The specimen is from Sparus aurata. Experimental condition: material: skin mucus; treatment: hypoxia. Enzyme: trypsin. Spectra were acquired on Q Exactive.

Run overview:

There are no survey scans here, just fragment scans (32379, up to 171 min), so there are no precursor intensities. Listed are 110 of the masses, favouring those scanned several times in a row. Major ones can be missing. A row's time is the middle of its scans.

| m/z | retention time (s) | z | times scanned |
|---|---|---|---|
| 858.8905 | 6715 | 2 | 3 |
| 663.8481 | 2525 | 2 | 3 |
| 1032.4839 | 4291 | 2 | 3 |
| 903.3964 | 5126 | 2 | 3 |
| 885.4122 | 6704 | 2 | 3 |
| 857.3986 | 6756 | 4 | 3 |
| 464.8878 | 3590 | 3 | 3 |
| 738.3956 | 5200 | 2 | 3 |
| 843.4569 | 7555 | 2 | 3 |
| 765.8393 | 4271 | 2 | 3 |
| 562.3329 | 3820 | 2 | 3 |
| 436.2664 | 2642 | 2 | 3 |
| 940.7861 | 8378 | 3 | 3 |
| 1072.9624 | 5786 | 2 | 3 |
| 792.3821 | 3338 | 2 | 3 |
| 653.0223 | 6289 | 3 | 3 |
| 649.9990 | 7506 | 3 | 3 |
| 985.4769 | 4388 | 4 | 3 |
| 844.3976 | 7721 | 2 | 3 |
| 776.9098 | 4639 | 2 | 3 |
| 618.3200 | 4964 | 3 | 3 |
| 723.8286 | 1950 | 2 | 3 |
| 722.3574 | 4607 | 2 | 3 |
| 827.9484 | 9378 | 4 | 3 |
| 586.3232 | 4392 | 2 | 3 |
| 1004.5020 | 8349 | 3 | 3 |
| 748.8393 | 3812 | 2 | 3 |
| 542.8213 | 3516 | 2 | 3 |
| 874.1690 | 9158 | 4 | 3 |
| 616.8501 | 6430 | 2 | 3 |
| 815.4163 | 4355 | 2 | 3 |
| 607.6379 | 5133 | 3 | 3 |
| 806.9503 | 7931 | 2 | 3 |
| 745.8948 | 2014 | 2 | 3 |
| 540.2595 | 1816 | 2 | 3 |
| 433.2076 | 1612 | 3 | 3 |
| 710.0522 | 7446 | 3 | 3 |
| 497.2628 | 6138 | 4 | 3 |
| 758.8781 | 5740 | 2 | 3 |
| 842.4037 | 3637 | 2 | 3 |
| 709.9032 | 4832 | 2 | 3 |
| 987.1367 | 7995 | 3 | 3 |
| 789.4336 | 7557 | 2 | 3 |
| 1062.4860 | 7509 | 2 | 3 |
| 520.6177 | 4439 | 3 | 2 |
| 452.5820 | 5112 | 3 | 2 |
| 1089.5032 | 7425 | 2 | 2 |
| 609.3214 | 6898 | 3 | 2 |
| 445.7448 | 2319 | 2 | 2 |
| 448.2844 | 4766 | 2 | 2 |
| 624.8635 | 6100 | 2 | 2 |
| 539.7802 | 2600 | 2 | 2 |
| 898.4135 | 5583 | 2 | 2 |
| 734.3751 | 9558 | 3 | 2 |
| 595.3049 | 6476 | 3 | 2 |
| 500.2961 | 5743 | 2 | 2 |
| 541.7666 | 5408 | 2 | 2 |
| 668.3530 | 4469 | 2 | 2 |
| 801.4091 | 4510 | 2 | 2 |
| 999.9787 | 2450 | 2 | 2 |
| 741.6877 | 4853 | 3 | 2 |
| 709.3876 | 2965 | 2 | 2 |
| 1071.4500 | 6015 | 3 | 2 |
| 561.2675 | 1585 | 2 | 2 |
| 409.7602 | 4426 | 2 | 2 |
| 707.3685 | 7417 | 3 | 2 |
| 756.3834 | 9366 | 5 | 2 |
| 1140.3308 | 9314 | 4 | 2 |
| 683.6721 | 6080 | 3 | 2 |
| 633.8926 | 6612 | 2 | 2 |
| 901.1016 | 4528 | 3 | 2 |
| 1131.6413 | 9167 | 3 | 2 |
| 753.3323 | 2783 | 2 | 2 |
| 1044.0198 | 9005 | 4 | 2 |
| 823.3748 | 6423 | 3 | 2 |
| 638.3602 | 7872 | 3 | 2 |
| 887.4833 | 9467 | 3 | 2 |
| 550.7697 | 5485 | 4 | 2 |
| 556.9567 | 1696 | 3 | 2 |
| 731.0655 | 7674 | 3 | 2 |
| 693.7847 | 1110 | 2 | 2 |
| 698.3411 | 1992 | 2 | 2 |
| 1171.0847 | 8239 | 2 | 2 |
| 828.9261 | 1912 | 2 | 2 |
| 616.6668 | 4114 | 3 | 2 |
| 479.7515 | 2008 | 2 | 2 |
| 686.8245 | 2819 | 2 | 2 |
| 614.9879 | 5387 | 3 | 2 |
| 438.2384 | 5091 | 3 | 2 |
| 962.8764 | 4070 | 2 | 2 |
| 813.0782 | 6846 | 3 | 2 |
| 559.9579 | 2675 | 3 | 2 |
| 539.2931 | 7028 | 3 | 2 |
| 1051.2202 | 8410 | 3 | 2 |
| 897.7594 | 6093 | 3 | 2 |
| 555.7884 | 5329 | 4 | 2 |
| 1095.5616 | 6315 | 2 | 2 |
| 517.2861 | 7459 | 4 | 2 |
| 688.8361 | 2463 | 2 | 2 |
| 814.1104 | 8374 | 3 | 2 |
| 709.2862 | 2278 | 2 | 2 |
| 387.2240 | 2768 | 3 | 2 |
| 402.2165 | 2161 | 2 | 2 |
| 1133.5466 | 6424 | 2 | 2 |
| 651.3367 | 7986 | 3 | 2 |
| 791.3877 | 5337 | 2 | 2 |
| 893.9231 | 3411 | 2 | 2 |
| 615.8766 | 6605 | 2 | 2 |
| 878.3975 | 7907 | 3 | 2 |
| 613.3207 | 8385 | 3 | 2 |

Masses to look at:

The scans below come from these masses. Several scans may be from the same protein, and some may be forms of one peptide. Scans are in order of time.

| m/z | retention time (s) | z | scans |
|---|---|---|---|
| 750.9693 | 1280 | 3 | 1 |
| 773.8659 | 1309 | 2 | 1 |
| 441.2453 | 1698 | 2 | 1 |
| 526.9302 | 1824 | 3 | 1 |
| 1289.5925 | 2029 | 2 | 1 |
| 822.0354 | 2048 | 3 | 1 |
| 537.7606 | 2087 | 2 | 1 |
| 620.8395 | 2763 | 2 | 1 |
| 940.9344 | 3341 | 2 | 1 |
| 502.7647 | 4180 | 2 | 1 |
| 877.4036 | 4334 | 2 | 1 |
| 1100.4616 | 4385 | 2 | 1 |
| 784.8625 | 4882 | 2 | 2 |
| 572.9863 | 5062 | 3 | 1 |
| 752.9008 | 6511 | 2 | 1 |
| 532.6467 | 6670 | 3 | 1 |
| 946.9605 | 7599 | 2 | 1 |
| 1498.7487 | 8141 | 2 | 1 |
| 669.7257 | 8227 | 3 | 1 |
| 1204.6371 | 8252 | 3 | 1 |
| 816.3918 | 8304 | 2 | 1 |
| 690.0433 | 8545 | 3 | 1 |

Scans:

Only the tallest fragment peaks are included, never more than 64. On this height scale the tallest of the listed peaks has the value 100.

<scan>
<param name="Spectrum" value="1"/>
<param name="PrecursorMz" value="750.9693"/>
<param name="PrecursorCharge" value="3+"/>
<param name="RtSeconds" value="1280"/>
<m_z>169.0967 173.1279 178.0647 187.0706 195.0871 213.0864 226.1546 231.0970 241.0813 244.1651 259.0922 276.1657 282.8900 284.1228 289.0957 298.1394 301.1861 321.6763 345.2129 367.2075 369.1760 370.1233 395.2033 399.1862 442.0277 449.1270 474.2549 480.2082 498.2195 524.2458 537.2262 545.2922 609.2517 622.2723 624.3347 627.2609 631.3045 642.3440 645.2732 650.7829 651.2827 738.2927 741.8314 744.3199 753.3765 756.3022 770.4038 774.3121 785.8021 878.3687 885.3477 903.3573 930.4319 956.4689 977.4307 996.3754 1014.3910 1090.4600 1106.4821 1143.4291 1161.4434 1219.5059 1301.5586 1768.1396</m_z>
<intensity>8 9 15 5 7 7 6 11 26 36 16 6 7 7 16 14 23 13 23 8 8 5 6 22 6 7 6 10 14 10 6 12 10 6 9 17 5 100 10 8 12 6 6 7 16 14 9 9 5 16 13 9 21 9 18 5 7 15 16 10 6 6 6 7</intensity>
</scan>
Ranked matches:
1. EKEEEEEEEC[+57.0215]C[+57.0215]QPAETPK - very high
Identified fragments:
244.1651,y2
345.2129,y3
474.2549,y4
545.2922,y5
642.3440,y6
321.6763,y6++
770.4038,y7
930.4319,y8
1090.4600,y9
1219.5059,y10
645.2732,b5
774.3121,b6
903.3573,b7
1161.4434,b9
226.1546,y2-H2O
624.3347,y6-H2O
753.3765,y7-NH3
537.2262,y9-NH3++
369.1760,b3-H2O
498.2195,b4-H2O
627.2609,b5-H2O
756.3022,b6-H2O
885.3477,b7-H2O
1014.3910,b8-H2O
1143.4291,b9-H2O
169.0967,int. PA
213.0864,int. ET-H2O
231.0970,int. ET
241.0813,int. EE-H2O
259.0922,int. EE
289.0957,int. C[+57.0215]Q
298.1394,int. PAE
399.1862,int. PAET
449.1270,int. C[+57.0215]C[+57.0215]Q

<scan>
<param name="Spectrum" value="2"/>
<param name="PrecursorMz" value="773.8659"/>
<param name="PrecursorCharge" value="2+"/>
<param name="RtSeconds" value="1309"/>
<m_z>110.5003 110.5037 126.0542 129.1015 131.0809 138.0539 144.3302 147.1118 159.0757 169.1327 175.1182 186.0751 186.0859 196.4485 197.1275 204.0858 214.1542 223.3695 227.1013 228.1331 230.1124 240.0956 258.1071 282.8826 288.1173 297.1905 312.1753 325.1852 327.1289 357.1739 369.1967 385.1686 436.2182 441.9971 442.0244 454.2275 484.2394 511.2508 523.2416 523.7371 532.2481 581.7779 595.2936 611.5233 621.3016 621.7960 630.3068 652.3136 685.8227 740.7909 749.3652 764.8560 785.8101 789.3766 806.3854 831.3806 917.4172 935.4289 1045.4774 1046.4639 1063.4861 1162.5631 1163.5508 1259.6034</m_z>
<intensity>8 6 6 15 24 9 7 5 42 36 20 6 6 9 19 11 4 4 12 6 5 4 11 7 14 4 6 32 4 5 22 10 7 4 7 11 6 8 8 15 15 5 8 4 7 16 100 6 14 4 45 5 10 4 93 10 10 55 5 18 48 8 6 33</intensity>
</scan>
Ranked matches:
1. SAEPVQEGPGPEGHR - very high
Identified fragments:
175.1182,y1
312.1753,y2
369.1967,y3
595.2936,y5
652.3136,y6
749.3652,y7
806.3854,y8
935.4289,y9
1063.4861,y10
532.2481,y10++
1162.5631,y11
581.7779,y11++
1259.6034,y12
630.3068,y12++
159.0757,b2
288.1173,b3
385.1686,b4
484.2394,b5
917.4172,y9-H2O
1045.4774,y10-H2O
1046.4639,y10-NH3
523.2416,y10-H2O++
523.7371,y10-NH3++
621.3016,y12-H2O++
621.7960,y12-NH3++
685.8227,y13-H2O++
131.0809,a2
357.1739,a4
764.8560,prec-H2O++
169.1327,int. PV-CO
197.1275,int. PV
227.1013,int. EP
228.1331,int. VQ
230.1124,int. QE-CO
240.0956,int. QE-H2O
258.1071,int. QE
325.1852,int. PVQ
454.2275,int. EPVQ
511.2508,int. PVQEG

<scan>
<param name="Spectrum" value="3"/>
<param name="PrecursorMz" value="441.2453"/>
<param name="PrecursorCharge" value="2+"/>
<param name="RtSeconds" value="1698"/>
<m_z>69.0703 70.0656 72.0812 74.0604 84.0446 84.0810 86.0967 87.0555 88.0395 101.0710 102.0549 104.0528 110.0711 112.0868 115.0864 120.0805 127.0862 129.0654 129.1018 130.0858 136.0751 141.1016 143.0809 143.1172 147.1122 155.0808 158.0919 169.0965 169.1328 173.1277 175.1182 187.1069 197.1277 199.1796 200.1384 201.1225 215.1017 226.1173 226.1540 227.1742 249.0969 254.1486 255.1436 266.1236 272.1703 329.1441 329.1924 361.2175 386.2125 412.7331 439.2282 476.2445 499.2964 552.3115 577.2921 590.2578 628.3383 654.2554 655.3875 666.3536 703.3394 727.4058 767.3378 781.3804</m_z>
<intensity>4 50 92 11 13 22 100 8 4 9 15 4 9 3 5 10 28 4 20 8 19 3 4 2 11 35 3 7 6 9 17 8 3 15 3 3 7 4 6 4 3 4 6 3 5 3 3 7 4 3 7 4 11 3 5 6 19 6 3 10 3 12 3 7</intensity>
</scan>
Ranked matches:
1. GPVEINPR - very high
Identified fragments:
175.1182,y1
272.1703,y2
386.2125,y3
499.2964,y4
628.3383,y5
727.4058,y6
412.7331,y7++
155.0808,b2
254.1486,b3
158.0919,y1-NH3
255.1436,y2-NH3
127.0862,a2
226.1540,a3
169.1328,int. PV-CO
197.1277,int. PV
70.0656,imm P
72.0812,imm V
84.0446,imm E-H2O
86.0967,imm L/I
87.0555,imm N
102.0549,imm E
112.0868,imm R-NH3

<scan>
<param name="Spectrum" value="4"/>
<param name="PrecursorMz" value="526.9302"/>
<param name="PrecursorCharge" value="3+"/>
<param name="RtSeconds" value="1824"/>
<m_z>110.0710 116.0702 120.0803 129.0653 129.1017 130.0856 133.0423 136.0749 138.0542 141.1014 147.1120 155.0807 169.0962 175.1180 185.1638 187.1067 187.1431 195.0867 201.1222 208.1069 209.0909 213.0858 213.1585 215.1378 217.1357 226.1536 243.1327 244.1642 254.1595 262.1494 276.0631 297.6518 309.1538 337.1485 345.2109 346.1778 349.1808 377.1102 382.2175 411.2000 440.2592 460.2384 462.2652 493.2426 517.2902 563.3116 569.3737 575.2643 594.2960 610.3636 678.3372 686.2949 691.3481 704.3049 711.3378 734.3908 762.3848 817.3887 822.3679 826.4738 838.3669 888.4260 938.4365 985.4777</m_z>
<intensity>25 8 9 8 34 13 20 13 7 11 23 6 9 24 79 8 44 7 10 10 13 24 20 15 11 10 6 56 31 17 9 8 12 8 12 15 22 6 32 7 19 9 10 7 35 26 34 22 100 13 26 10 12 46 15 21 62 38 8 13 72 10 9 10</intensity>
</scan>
Ranked matches:
1. RPQPDPALEDDTPK - very high
Identified fragments:
147.1120,y1
244.1642,y2
345.2109,y3
460.2384,y4
575.2643,y5
704.3049,y6
817.3887,y7
888.4260,y8
985.4777,y9
493.2426,y9++
254.1595,b2
382.2175,b3
594.2960,b5
297.6518,b5++
691.3481,b6
346.1778,b6++
762.3848,b7
129.1017,y1-H2O
130.0856,y1-NH3
226.1536,y2-H2O
686.2949,y6-H2O
734.3908,a7
Further peaks fit a co-eluting peptide: LVC[+57.0215]DTISSR, 2+, precursor 525.77. Ions: y1 175.1180, b2 213.1585, y2 262.1494, y3 349.1808, y4 462.2652, y5 563.3116, y6 678.3372, y7 838.3669

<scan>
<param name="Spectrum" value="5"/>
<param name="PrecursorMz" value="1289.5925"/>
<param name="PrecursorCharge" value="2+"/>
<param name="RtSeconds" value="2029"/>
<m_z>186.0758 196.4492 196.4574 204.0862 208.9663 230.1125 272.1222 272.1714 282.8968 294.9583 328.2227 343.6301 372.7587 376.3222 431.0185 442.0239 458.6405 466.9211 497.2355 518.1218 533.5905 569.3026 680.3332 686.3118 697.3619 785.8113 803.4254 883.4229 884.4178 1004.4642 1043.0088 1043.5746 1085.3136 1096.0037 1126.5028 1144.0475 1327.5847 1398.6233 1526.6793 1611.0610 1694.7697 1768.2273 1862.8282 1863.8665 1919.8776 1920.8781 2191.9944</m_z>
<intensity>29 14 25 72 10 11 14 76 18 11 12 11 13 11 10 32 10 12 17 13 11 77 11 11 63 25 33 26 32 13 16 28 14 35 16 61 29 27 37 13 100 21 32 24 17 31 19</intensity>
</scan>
Ranked matches:
1. ASAASPSSGPAPAGAASNQDADQPAEPR - high
Identified fragments:
272.1714,y2
569.3026,y5
697.3619,y6
883.4229,y8
1126.5028,y10
1327.5847,y12
1398.6233,y13
1526.6793,y15
1694.7697,y17
1919.8776,y20
1096.0037,y23++
230.1125,b3
680.3332,y6-NH3
272.1222,int. SPS
497.2355,int. PSSGPA
1920.8781,y20 iso1

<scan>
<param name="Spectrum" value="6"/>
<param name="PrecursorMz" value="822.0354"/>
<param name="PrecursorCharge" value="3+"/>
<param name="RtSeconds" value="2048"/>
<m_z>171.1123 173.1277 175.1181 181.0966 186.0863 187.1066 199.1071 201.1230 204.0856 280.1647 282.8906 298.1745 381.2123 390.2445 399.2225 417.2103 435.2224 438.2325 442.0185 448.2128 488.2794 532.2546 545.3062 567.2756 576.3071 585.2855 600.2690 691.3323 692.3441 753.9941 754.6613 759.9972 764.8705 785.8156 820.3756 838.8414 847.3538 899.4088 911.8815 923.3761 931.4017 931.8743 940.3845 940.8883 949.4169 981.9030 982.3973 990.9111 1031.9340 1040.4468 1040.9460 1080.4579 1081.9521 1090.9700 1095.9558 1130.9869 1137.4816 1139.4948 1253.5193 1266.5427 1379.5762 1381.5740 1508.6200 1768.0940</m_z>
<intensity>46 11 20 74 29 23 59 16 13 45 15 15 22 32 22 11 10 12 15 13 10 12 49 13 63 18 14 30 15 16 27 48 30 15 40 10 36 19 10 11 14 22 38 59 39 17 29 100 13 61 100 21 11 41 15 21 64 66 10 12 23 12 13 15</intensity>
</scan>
Ranked matches:
1. SVPTVTGEGQENQGMEEDGESRK - very high
Identified fragments:
390.2445,y3
576.3071,y5
691.3323,y6
820.3756,y7
949.4169,y8
1080.4579,y9
1137.4816,y10
1379.5762,y12
1508.6200,y13
847.3538,y15++
911.8815,y16++
940.3845,y17++
990.9111,y18++
1040.4468,y19++
1090.9700,y20++
1139.4948,y21++
759.9972,y21+++
187.1066,b2
931.4017,y8-H2O
838.8414,y15-NH3++
931.8743,y17-NH3++
981.9030,y18-H2O++
982.3973,y18-NH3++
1031.9340,y19-NH3++
1081.9521,y20-H2O++
1130.9869,y21-NH3++
171.1123,int. PT-CO
173.1277,int. TV-CO
181.0966,int. PT-H2O
186.0863,int. GQ
199.1071,int. PT
201.1230,int. TV
280.1647,int. VPT-H2O
298.1745,int. VPT
399.2225,int. PTVT
585.2855,int. PTVTGE
940.8883,y17++ iso1
1040.9460,y19++ iso1

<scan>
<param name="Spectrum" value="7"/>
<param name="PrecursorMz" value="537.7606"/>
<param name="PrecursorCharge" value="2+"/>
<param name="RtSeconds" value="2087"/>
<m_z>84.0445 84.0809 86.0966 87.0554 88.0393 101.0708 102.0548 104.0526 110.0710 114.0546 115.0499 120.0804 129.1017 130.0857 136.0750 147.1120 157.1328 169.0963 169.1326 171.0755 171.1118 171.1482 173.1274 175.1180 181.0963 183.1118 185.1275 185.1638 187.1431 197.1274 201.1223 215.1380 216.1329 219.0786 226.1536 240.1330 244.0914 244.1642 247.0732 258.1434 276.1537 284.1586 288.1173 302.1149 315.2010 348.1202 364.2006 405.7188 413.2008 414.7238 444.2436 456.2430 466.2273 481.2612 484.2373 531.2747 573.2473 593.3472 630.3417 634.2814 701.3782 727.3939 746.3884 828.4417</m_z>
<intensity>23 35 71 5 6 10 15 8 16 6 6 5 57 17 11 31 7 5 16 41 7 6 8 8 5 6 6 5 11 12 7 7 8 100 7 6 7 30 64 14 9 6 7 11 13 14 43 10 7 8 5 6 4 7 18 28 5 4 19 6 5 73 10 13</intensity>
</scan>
Ranked matches:
1. DMTPVSEAPK - very high
Identified fragments:
147.1120,y1
244.1642,y2
315.2010,y3
444.2436,y4
531.2747,y5
630.3417,y6
727.3939,y7
364.2006,y7++
828.4417,y8
414.7238,y8++
247.0732,b2
348.1202,b3
129.1017,y1-H2O
130.0857,y1-NH3
226.1536,y2-H2O
405.7188,y8-H2O++
88.0393,a1
219.0786,a2
169.0963,int. AP
169.1326,int. PV-CO
197.1274,int. PV
284.1586,int. PVS
288.1173,int. SEA
413.2008,int. PVSE
484.2373,int. PVSEA
84.0445,imm E-H2O
84.0809,imm K-NH3
102.0548,imm E
104.0526,imm M

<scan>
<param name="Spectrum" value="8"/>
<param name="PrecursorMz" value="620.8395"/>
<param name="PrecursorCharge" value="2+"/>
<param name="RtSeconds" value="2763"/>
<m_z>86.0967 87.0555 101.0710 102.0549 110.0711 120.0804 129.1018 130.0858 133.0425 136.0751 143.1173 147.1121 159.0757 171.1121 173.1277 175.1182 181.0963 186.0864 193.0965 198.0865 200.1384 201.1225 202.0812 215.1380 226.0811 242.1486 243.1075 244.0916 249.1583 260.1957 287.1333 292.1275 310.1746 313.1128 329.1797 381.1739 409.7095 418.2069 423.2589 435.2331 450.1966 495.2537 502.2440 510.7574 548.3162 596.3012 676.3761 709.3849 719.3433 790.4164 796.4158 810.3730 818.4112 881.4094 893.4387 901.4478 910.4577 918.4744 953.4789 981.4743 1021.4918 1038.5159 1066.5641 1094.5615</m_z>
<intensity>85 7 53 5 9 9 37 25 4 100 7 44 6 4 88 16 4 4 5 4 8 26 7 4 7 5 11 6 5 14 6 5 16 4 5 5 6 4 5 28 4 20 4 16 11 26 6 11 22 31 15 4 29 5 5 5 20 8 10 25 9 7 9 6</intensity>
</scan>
Ranked matches:
1. AREFTNVYIK - high
Identified fragments:
147.1121,y1
260.1957,y2
423.2589,y3
719.3433,b6
818.4112,b7
409.7095,b7++
981.4743,b8
1094.5615,b9
129.1018,y1-H2O
130.0858,y1-NH3
310.1746,y5-NH3++
790.4164,a7
953.4789,a8
1066.5641,a9
86.0967,imm L/I
87.0555,imm N
102.0549,imm E
120.0804,imm F
136.0751,imm Y
Further peaks fit a co-eluting peptide: SLQNSLTGQYK, 2+, precursor 619.83. Ions: b2 201.1225, b3 329.1797, y4 495.2537, y5 596.3012, y6 709.3849, y7 796.4158, y8 910.4577, y9 1038.5159

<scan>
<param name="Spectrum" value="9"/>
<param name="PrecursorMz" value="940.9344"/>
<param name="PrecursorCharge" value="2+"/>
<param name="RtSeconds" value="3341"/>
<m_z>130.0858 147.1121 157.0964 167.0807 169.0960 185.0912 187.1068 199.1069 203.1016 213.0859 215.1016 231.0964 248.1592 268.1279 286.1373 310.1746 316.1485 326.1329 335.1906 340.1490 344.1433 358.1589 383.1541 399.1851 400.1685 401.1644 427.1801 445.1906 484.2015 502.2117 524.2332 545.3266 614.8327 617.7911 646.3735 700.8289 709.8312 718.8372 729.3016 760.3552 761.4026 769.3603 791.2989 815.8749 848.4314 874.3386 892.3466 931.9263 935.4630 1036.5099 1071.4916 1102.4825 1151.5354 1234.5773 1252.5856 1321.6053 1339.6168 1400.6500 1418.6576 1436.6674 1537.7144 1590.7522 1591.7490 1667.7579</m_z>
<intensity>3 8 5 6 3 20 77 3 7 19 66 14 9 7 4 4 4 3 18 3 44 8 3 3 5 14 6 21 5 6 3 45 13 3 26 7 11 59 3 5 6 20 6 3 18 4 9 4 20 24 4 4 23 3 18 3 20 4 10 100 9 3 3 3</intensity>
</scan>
Ranked matches:
1. DVETPSTDTSSDTPLSTK - very high
Identified fragments:
147.1121,y1
248.1592,y2
335.1906,y3
545.3266,y5
646.3735,y6
761.4026,y7
848.4314,y8
935.4630,y9
1036.5099,y10
1151.5354,y11
1252.5856,y12
1339.6168,y13
1436.6674,y14
718.8372,y14++
1537.7144,y15
769.3603,y15++
215.1016,b2
344.1433,b3
445.1906,b4
130.0858,y1-NH3
1234.5773,y12-H2O
617.7911,y12-H2O++
1321.6053,y13-H2O
1418.6576,y14-H2O
709.8312,y14-H2O++
760.3552,y15-H2O++
326.1329,b3-H2O
427.1801,b4-H2O
524.2332,b5-H2O
187.1068,a2
316.1485,a3
931.9263,prec-H2O++
157.0964,int. PS-CO
167.0807,int. PS-H2O
185.0912,int. PS
199.1069,int. TP
203.1016,int. ET-CO
213.0859,int. ET-H2O
231.0964,int. ET
268.1279,int. TPS-H2O
286.1373,int. TPS
401.1644,int. PSTD
502.2117,int. PSTDT

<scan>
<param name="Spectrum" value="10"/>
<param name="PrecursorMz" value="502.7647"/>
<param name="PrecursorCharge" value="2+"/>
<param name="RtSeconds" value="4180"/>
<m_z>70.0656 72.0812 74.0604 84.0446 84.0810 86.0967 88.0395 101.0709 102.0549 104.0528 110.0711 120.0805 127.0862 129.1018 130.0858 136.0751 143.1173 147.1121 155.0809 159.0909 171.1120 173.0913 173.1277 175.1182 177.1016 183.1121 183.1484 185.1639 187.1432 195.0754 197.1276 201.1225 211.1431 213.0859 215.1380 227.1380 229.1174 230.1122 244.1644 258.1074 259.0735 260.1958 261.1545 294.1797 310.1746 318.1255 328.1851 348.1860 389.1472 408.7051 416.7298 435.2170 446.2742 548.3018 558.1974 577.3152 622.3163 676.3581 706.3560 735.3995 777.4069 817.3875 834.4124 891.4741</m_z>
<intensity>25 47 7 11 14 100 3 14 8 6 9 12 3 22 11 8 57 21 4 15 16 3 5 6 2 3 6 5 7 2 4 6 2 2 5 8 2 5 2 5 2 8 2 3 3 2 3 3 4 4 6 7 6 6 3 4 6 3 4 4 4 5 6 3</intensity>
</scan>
Ranked matches:
1. AVQEMWLK - very high
Identified fragments:
147.1121,y1
260.1958,y2
446.2742,y3
577.3152,y4
706.3560,y5
834.4124,y6
171.1120,b2
129.1018,y1-H2O
130.0858,y1-NH3
817.3875,y6-NH3
408.7051,y6-H2O++
143.1173,a2
230.1122,int. QE-CO
258.1074,int. QE
318.1255,int. MW
389.1472,int. QEM
72.0812,imm V
84.0446,imm E-H2O
84.0810,imm K-NH3
86.0967,imm L/I
101.0709,imm Q
102.0549,imm E
104.0528,imm M
159.0909,imm W

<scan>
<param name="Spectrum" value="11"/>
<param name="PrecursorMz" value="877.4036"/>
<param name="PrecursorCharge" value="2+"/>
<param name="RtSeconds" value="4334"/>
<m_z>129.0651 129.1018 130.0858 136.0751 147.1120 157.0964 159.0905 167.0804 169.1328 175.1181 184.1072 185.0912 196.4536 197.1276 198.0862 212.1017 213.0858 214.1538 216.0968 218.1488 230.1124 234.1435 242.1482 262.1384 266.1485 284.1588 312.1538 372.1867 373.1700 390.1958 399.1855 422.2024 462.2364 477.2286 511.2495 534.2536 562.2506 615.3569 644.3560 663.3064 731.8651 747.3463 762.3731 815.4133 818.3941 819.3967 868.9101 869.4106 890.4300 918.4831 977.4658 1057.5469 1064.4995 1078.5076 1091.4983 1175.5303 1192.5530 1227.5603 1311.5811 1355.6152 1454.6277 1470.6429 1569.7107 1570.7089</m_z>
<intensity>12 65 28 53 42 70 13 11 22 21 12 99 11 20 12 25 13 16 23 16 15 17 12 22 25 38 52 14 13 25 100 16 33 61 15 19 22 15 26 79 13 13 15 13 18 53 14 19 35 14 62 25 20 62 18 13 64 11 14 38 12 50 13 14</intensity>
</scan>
Ranked matches:
1. SPVDYNTSAGVWSQDK - very high
Identified fragments:
147.1120,y1
262.1384,y2
390.1958,y3
477.2286,y4
663.3064,y5
762.3731,y6
819.3967,y7
890.4300,y8
977.4658,y9
1078.5076,y10
1192.5530,y11
1355.6152,y12
1470.6429,y13
1569.7107,y14
185.0912,b2
284.1588,b3
399.1855,b4
562.2506,b5
1091.4983,b11
129.1018,y1-H2O
130.0858,y1-NH3
372.1867,y3-H2O
373.1700,y3-NH3
1175.5303,y11-NH3
167.0804,b2-H2O
266.1485,b3-H2O
157.0964,a2
534.2536,a5
129.0651,int. AG
169.1328,int. PV-CO
197.1276,int. PV
198.0862,int. NT-H2O
216.0968,int. NT
312.1538,int. PVD
136.0751,imm Y
159.0905,imm W
1570.7089,y14 iso1

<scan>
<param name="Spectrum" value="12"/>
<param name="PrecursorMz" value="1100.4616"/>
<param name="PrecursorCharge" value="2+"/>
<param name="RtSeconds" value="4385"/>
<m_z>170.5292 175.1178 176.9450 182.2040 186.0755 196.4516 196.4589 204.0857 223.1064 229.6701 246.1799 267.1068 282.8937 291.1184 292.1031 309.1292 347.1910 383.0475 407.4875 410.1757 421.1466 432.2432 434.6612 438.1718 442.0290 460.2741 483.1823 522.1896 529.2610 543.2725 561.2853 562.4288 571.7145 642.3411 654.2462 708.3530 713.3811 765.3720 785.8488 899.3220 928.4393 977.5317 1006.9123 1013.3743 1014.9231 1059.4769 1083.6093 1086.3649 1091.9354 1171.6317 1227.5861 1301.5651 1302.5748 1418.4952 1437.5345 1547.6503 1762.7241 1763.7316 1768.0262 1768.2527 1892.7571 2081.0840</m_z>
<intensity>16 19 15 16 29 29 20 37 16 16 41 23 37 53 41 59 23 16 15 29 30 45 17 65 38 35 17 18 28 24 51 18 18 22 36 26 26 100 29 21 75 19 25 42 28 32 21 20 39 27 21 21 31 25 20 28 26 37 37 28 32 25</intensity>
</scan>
Ranked matches:
1. GNHETDNMNQMYGFEGEVK - very high
Identified fragments:
246.1799,y2
432.2432,y4
561.2853,y5
708.3530,y6
765.3720,y7
928.4393,y8
1059.4769,y9
1301.5651,y11
1762.7241,y15
1014.9231,y17++
309.1292,b3
438.1718,b4
654.2462,b6
899.3220,b8
1013.3743,b9
543.2725,y5-H2O
291.1184,b3-H2O
292.1031,b3-NH3
421.1466,b4-NH3
522.1896,b5-NH3
1418.4952,b12-NH3
410.1757,a4
1091.9354,prec-NH3++
267.1068,int. HE
483.1823,int. HETD
1302.5748,y11 iso1
1763.7316,y15 iso1

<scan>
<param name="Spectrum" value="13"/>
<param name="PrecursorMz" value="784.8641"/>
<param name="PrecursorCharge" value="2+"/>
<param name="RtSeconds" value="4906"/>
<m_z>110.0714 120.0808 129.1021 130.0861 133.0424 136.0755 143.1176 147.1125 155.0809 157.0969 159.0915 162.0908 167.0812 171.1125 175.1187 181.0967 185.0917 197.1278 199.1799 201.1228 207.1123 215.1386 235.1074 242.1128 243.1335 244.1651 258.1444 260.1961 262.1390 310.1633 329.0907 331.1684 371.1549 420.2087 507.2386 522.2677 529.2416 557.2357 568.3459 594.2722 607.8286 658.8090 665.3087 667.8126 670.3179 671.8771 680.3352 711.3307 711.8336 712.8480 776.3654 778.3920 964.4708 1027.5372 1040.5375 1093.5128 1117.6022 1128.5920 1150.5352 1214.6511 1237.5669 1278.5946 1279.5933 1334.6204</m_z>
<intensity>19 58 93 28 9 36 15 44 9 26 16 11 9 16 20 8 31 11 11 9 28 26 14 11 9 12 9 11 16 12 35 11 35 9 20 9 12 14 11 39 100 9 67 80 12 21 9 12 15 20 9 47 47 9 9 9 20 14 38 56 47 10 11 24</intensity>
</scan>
Ranked matches:
1. FSPSGEWLASSSADK - very high
Identified fragments:
147.1125,y1
262.1390,y2
420.2087,y4
507.2386,y5
594.2722,y6
665.3087,y7
778.3920,y8
964.4708,y9
1093.5128,y10
1150.5352,y11
1237.5669,y12
1334.6204,y13
667.8126,y13++
711.3307,y14++
235.1074,b2
129.1021,y1-H2O
130.0861,y1-NH3
658.8090,y13-H2O++
207.1123,a2
157.0969,int. SP-CO
167.0812,int. SP-H2O
185.0917,int. SP
242.1128,int. PSG
371.1549,int. PSGE
557.2357,int. PSGEW
670.3179,int. PSGEWL
120.0808,imm F
159.0915,imm W
711.8336,y14++ iso1

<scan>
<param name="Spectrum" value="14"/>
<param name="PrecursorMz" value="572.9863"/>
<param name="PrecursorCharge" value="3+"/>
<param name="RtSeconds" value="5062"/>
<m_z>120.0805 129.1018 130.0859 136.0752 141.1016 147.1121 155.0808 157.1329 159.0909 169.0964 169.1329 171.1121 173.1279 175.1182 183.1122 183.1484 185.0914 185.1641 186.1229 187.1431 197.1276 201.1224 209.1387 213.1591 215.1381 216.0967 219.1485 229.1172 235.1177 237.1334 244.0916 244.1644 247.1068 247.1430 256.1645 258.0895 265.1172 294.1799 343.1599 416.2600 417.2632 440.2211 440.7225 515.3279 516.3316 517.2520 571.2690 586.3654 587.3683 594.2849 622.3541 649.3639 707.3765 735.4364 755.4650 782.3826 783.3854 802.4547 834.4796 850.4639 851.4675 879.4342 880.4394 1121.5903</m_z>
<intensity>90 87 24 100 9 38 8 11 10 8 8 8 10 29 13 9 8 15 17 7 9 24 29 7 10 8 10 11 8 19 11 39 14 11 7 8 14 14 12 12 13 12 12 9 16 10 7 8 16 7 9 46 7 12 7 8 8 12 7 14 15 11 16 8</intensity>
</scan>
Ranked matches:
1. HVFVLSEAGKPIYTR - high
Identified fragments:
175.1182,y1
649.3639,y5
834.4796,y7
1121.5903,y10
237.1334,b2
209.1387,a2
120.0805,imm F
136.0752,imm Y

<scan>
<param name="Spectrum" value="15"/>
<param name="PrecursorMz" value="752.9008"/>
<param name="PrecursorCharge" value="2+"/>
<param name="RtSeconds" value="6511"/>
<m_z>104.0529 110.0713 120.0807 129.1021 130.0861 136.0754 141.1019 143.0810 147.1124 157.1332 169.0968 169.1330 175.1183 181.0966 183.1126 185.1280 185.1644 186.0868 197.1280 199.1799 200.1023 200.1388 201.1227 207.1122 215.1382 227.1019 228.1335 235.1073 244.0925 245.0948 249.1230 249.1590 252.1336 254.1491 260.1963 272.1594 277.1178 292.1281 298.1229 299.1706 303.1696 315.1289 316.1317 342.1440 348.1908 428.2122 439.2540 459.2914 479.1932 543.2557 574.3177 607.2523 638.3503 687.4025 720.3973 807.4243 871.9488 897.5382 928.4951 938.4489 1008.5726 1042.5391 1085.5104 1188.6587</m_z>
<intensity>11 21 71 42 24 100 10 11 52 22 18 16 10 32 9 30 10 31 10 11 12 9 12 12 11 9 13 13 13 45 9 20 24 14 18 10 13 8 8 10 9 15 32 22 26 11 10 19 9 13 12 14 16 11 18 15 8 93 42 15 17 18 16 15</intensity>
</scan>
Ranked matches: no reliable match

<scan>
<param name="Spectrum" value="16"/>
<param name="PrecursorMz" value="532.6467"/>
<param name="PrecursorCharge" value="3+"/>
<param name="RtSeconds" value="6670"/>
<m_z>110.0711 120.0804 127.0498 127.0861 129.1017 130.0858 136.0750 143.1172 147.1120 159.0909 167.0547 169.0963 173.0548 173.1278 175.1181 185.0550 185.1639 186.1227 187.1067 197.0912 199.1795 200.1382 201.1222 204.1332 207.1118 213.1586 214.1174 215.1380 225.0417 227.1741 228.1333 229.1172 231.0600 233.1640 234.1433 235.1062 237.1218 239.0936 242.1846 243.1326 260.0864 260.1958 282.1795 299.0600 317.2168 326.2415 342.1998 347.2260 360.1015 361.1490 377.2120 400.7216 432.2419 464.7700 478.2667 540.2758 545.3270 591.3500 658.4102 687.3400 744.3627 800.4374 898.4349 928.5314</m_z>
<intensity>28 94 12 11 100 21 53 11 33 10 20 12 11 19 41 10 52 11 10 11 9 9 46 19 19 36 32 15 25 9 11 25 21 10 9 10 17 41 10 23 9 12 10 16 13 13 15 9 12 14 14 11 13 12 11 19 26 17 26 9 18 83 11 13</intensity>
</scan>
Ranked matches:
1. VNLEVIKPWITQR - high
Identified fragments:
175.1181,y1
800.4374,y6
400.7216,y6++
928.5314,y7
464.7700,y7++
214.1174,b2
197.0912,b2-NH3
186.1227,a2
159.0909,imm W

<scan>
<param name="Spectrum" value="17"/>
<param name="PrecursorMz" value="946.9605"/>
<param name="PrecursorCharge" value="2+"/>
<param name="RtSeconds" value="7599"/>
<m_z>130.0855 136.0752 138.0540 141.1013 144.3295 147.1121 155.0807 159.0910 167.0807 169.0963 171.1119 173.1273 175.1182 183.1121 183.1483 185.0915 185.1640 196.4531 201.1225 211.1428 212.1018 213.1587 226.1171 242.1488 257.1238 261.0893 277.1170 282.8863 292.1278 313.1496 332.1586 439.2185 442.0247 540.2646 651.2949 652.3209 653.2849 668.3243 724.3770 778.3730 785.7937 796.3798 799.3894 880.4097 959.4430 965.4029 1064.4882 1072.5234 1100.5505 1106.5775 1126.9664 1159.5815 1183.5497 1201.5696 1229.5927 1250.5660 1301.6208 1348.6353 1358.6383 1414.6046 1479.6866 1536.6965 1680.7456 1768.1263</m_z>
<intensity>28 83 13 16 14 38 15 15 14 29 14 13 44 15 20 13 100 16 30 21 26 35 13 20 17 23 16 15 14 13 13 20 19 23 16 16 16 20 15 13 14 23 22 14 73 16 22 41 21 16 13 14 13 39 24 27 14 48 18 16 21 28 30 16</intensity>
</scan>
Ranked matches:
1. LVGSGMFEIYQQTYEK - very high
Identified fragments:
147.1121,y1
439.2185,y3
540.2646,y4
668.3243,y5
796.3798,y6
959.4430,y7
1072.5234,y8
1201.5696,y9
1348.6353,y10
1479.6866,y11
1536.6965,y12
1680.7456,y14
213.1587,b2
130.0855,y1-NH3
651.2949,y5-NH3
778.3730,y6-H2O
1183.5497,y9-H2O
185.1640,a2
257.1238,int. QQ
277.1170,int. FE
292.1278,int. YQ
136.0752,imm Y

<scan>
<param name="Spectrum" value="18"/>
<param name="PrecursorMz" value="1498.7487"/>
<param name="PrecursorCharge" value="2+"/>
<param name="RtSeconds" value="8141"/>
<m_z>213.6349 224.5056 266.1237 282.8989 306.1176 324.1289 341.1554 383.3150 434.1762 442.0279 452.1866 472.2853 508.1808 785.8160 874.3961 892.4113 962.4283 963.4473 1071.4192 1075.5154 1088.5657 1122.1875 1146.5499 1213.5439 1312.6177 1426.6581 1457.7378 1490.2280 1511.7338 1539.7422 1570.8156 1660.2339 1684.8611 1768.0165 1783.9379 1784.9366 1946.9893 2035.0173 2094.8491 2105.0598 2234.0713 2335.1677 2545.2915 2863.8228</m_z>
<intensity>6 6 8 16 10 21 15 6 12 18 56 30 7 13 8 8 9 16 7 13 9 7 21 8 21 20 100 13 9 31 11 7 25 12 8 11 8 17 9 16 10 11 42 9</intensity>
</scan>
Ranked matches:
1. ADHQPLTEASYVNIPTIALC[+57.0215]NTDSPLR - very high
Identified fragments:
472.2853,y4
962.4283,y8
1075.5154,y9
1146.5499,y10
1457.7378,y13
1570.8156,y14
1684.8611,y15
1783.9379,y16
1946.9893,y17
2105.0598,y19
2335.1677,y21
2545.2915,y23
324.1289,b3
452.1866,b4
892.4113,b8
963.4473,b9
1213.5439,b11
1312.6177,b12
1426.6581,b13
1539.7422,b14
2035.0173,b19
306.1176,b3-H2O
434.1762,b4-H2O
874.3961,b8-H2O
1511.7338,a14
1490.2280,prec-NH3++
266.1237,int. HQ
1784.9366,y16 iso1

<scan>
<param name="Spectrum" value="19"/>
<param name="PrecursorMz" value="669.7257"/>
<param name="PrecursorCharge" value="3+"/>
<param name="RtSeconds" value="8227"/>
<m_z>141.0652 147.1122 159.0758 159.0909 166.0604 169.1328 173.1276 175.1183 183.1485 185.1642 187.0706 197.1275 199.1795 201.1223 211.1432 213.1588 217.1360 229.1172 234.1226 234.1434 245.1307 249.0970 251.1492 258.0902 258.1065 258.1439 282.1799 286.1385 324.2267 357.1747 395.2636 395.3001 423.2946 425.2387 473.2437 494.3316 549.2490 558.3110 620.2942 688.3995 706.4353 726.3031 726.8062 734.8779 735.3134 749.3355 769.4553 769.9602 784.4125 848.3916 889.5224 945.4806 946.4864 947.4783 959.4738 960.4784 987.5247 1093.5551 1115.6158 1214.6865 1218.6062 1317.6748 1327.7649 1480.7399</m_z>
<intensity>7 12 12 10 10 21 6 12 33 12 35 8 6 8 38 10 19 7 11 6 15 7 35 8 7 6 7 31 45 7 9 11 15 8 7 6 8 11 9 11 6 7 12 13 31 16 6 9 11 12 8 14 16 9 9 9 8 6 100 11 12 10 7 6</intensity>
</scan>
Ranked matches:
1. GEVLAPLLVPEGVVFRPSK - very high
Identified fragments:
147.1122,y1
234.1434,y2
889.5224,y8
1115.6158,y10
558.3110,y10++
1214.6865,y11
1327.7649,y12
769.4553,y14++
187.0706,b2
286.1385,b3
159.0758,a2
258.1439,a3
282.1799,int. LAP
324.2267,int. PLL
395.2636,int. LAPL
423.2946,int. PLLV
769.9602,y14++ iso1

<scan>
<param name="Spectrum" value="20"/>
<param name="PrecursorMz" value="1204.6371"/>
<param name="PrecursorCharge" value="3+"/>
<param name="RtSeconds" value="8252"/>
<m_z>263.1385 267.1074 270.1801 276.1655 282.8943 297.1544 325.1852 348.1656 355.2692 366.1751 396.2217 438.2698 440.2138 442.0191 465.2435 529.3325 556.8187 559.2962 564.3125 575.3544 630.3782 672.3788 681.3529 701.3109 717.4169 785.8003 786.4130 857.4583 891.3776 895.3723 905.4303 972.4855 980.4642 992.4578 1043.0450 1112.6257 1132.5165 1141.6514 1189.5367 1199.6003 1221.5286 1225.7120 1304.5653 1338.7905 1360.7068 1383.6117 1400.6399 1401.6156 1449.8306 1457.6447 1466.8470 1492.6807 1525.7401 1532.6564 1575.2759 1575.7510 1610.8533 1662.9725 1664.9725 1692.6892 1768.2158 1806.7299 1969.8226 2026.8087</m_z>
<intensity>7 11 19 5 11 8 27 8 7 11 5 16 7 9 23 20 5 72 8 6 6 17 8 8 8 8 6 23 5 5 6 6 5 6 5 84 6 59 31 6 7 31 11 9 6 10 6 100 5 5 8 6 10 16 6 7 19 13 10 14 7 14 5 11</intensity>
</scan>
Ranked matches:
1. YVLASQDQSGGDATVTIDQPVQIIPAQVSTPTAIK - high
Identified fragments:
529.3325,y5
630.3782,y6
717.4169,y7
1112.6257,y11
556.8187,y11++
1225.7120,y12
1338.7905,y13
1466.8470,y14
1662.9725,y16
263.1385,b2
905.4303,b8
992.4578,b9
1221.5286,b12
1492.6807,b15
1449.8306,y14-NH3
297.1544,int. PAQ
325.1852,int. QPV
396.2217,int. PAQV
438.2698,int. PVQI
440.2138,int. DQPV

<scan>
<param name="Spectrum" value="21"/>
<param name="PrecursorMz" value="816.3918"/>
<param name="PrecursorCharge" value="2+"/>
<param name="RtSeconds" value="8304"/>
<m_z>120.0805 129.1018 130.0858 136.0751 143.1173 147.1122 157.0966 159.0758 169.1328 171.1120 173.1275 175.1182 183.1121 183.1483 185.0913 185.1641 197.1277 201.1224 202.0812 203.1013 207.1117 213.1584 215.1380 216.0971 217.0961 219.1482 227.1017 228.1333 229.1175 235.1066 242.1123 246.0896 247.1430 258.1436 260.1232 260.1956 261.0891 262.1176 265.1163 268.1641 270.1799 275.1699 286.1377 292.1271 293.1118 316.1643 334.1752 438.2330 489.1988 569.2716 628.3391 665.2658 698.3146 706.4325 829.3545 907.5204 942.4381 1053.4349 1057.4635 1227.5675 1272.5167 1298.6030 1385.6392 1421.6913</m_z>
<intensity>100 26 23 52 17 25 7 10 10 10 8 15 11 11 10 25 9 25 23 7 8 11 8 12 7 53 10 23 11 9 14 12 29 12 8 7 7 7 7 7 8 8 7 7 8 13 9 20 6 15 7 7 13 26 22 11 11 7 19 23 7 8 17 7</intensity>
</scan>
Ranked matches:
1. VFSAGLDIMEMYQK - very high
Identified fragments:
147.1122,y1
275.1699,y2
438.2330,y3
569.2716,y4
698.3146,y5
829.3545,y6
942.4381,y7
1057.4635,y8
1227.5675,y10
1298.6030,y11
1385.6392,y12
247.1430,b2
334.1752,b3
129.1018,y1-H2O
130.0858,y1-NH3
258.1436,y2-NH3
316.1643,b3-H2O
219.1482,a2
143.1173,int. GL-CO
159.0758,int. SA
171.1120,int. GL
201.1224,int. LD-CO
207.1117,int. FS-CO
216.0971,int. SAG
217.0961,int. FS-H2O
229.1175,int. LD
235.1066,int. FS
261.0891,int. ME
286.1377,int. GLD
292.1271,int. YQ
489.1988,int. DIME
120.0805,imm F
136.0751,imm Y

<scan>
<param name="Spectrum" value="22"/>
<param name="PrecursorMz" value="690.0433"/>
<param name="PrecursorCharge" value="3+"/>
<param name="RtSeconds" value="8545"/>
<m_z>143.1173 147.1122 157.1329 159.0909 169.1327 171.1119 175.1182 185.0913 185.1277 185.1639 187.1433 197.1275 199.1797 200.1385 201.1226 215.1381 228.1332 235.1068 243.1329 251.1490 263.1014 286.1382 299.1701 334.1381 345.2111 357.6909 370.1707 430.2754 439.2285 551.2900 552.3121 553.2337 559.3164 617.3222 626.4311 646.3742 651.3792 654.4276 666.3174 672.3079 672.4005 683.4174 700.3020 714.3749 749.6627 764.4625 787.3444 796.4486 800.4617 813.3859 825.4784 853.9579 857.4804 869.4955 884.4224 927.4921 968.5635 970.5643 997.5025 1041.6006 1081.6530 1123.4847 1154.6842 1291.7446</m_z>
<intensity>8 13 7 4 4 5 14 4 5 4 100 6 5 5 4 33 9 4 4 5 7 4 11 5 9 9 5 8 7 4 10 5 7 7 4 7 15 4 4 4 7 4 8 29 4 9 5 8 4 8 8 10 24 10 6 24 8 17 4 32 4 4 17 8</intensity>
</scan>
Ranked matches:
1. TLFDAASAHLALGQLELAAR - very high
Identified fragments:
175.1182,y1
430.2754,y4
559.3164,y5
672.4005,y6
800.4617,y7
857.4804,y8
970.5643,y9
1041.6006,y10
1154.6842,y11
1291.7446,y12
646.3742,y12++
796.4486,y16++
853.9579,y17++
927.4921,y18++
215.1381,b2
197.1275,b2-H2O
187.1433,a2
143.1173,int. LG-CO
171.1119,int. LG
235.1068,int. FD-CO
243.1329,int. LE
251.1490,int. HL
263.1014,int. FD
299.1701,int. LGQ
334.1381,int. FDA
Further peaks fit a co-eluting peptide: ALQGSFYEGDAYIVLYTR, 3+, precursor 689.35. Ions: b2 185.1277, y3 439.2285, y4 552.3121, y5 651.3792, y6 764.4625

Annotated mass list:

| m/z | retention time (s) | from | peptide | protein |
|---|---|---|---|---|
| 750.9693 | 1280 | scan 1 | EKEEEEEEEC[+57.0215]C[+57.0215]QPAETPK | Uncharacterized protein (A0A671X5H1) |
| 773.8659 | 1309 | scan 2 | SAEPVQEGPGPEGHR | CORO7 |
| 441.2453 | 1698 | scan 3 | GPVEINPR | CRYZ |
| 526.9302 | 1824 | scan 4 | RPQPDPALEDDTPK | Uncharacterized protein (A0A671X5H1) |
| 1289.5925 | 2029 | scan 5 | ASAASPSSGPAPAGAASNQDADQPAEPR | COPS7A |
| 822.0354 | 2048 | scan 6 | SVPTVTGEGQENQGMEEDGESRK | srrm1 |
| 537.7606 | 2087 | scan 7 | DMTPVSEAPK | CORO7 |
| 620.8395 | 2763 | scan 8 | AREFTNVYIK | pabpc1a |
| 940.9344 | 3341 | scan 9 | DVETPSTDTSSDTPLSTK | Uncharacterized protein (A0A671X5H1) |
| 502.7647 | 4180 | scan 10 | AVQEMWLK | ECI1 |
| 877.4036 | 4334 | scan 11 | SPVDYNTSAGVWSQDK | YTHDF2 |
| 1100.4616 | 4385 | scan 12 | GNHETDNMNQMYGFEGEVK | PPP5C |
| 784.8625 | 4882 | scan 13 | FSPSGEWLASSSADK | WDR5 |
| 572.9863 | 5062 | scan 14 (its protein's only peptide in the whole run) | HVFVLSEAGKPIYTR | MON1A (rests on one peptide) |
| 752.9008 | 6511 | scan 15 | unlabelled | - |
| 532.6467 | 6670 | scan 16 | VNLEVIKPWITQR | srrm1 |
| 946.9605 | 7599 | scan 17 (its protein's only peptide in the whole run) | LVGSGMFEIYQQTYEK | cd2bp2 (rests on one peptide) |
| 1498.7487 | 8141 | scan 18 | ADHQPLTEASYVNIPTIALC[+57.0215]NTDSPLR | rpsa |
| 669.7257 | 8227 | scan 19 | GEVLAPLLVPEGVVFRPSK | NADPH oxidase activator 1 (A0A671WS66) |
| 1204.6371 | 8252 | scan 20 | YVLASQDQSGGDATVTIDQPVQIIPAQVSTPTAIK | GABPA |
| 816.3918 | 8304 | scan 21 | VFSAGLDIMEMYQK | ECI1 |
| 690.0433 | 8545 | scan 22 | TLFDAASAHLALGQLELAAR | NADPH oxidase activator 1 (A0A671WS66) |

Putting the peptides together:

- Scans 1, 4 and 9: 3 peptides of Uncharacterized protein (LOC115573300, A0A671X5H1). These scans cover residues 328-345, 353-370 and 590-603 of its 728 residues.
- Scans 2 and 7: 2 peptides of Coronin (CORO7, A0A671Y994). These scans cover residues 673-687 and 865-874 of its 930 residues.
- Scans 6 and 16: 2 peptides of Serine/arginine repetitive matrix protein 1 (srrm1, A0A671WD25). These scans cover residues 43-55 and 805-827 of its 872 residues.
- Scans 10 and 21: 2 peptides of Enoyl-CoA delta isomerase 1, mitochondrial (ECI1, A0A671XLA6). These scans cover residues 104-117 and 128-135 of its 303 residues.
- Scans 19 and 22: 2 peptides of NADPH oxidase activator 1 (A0A671WS66). These scans cover residues 39-58 and 169-187 of its 337 residues.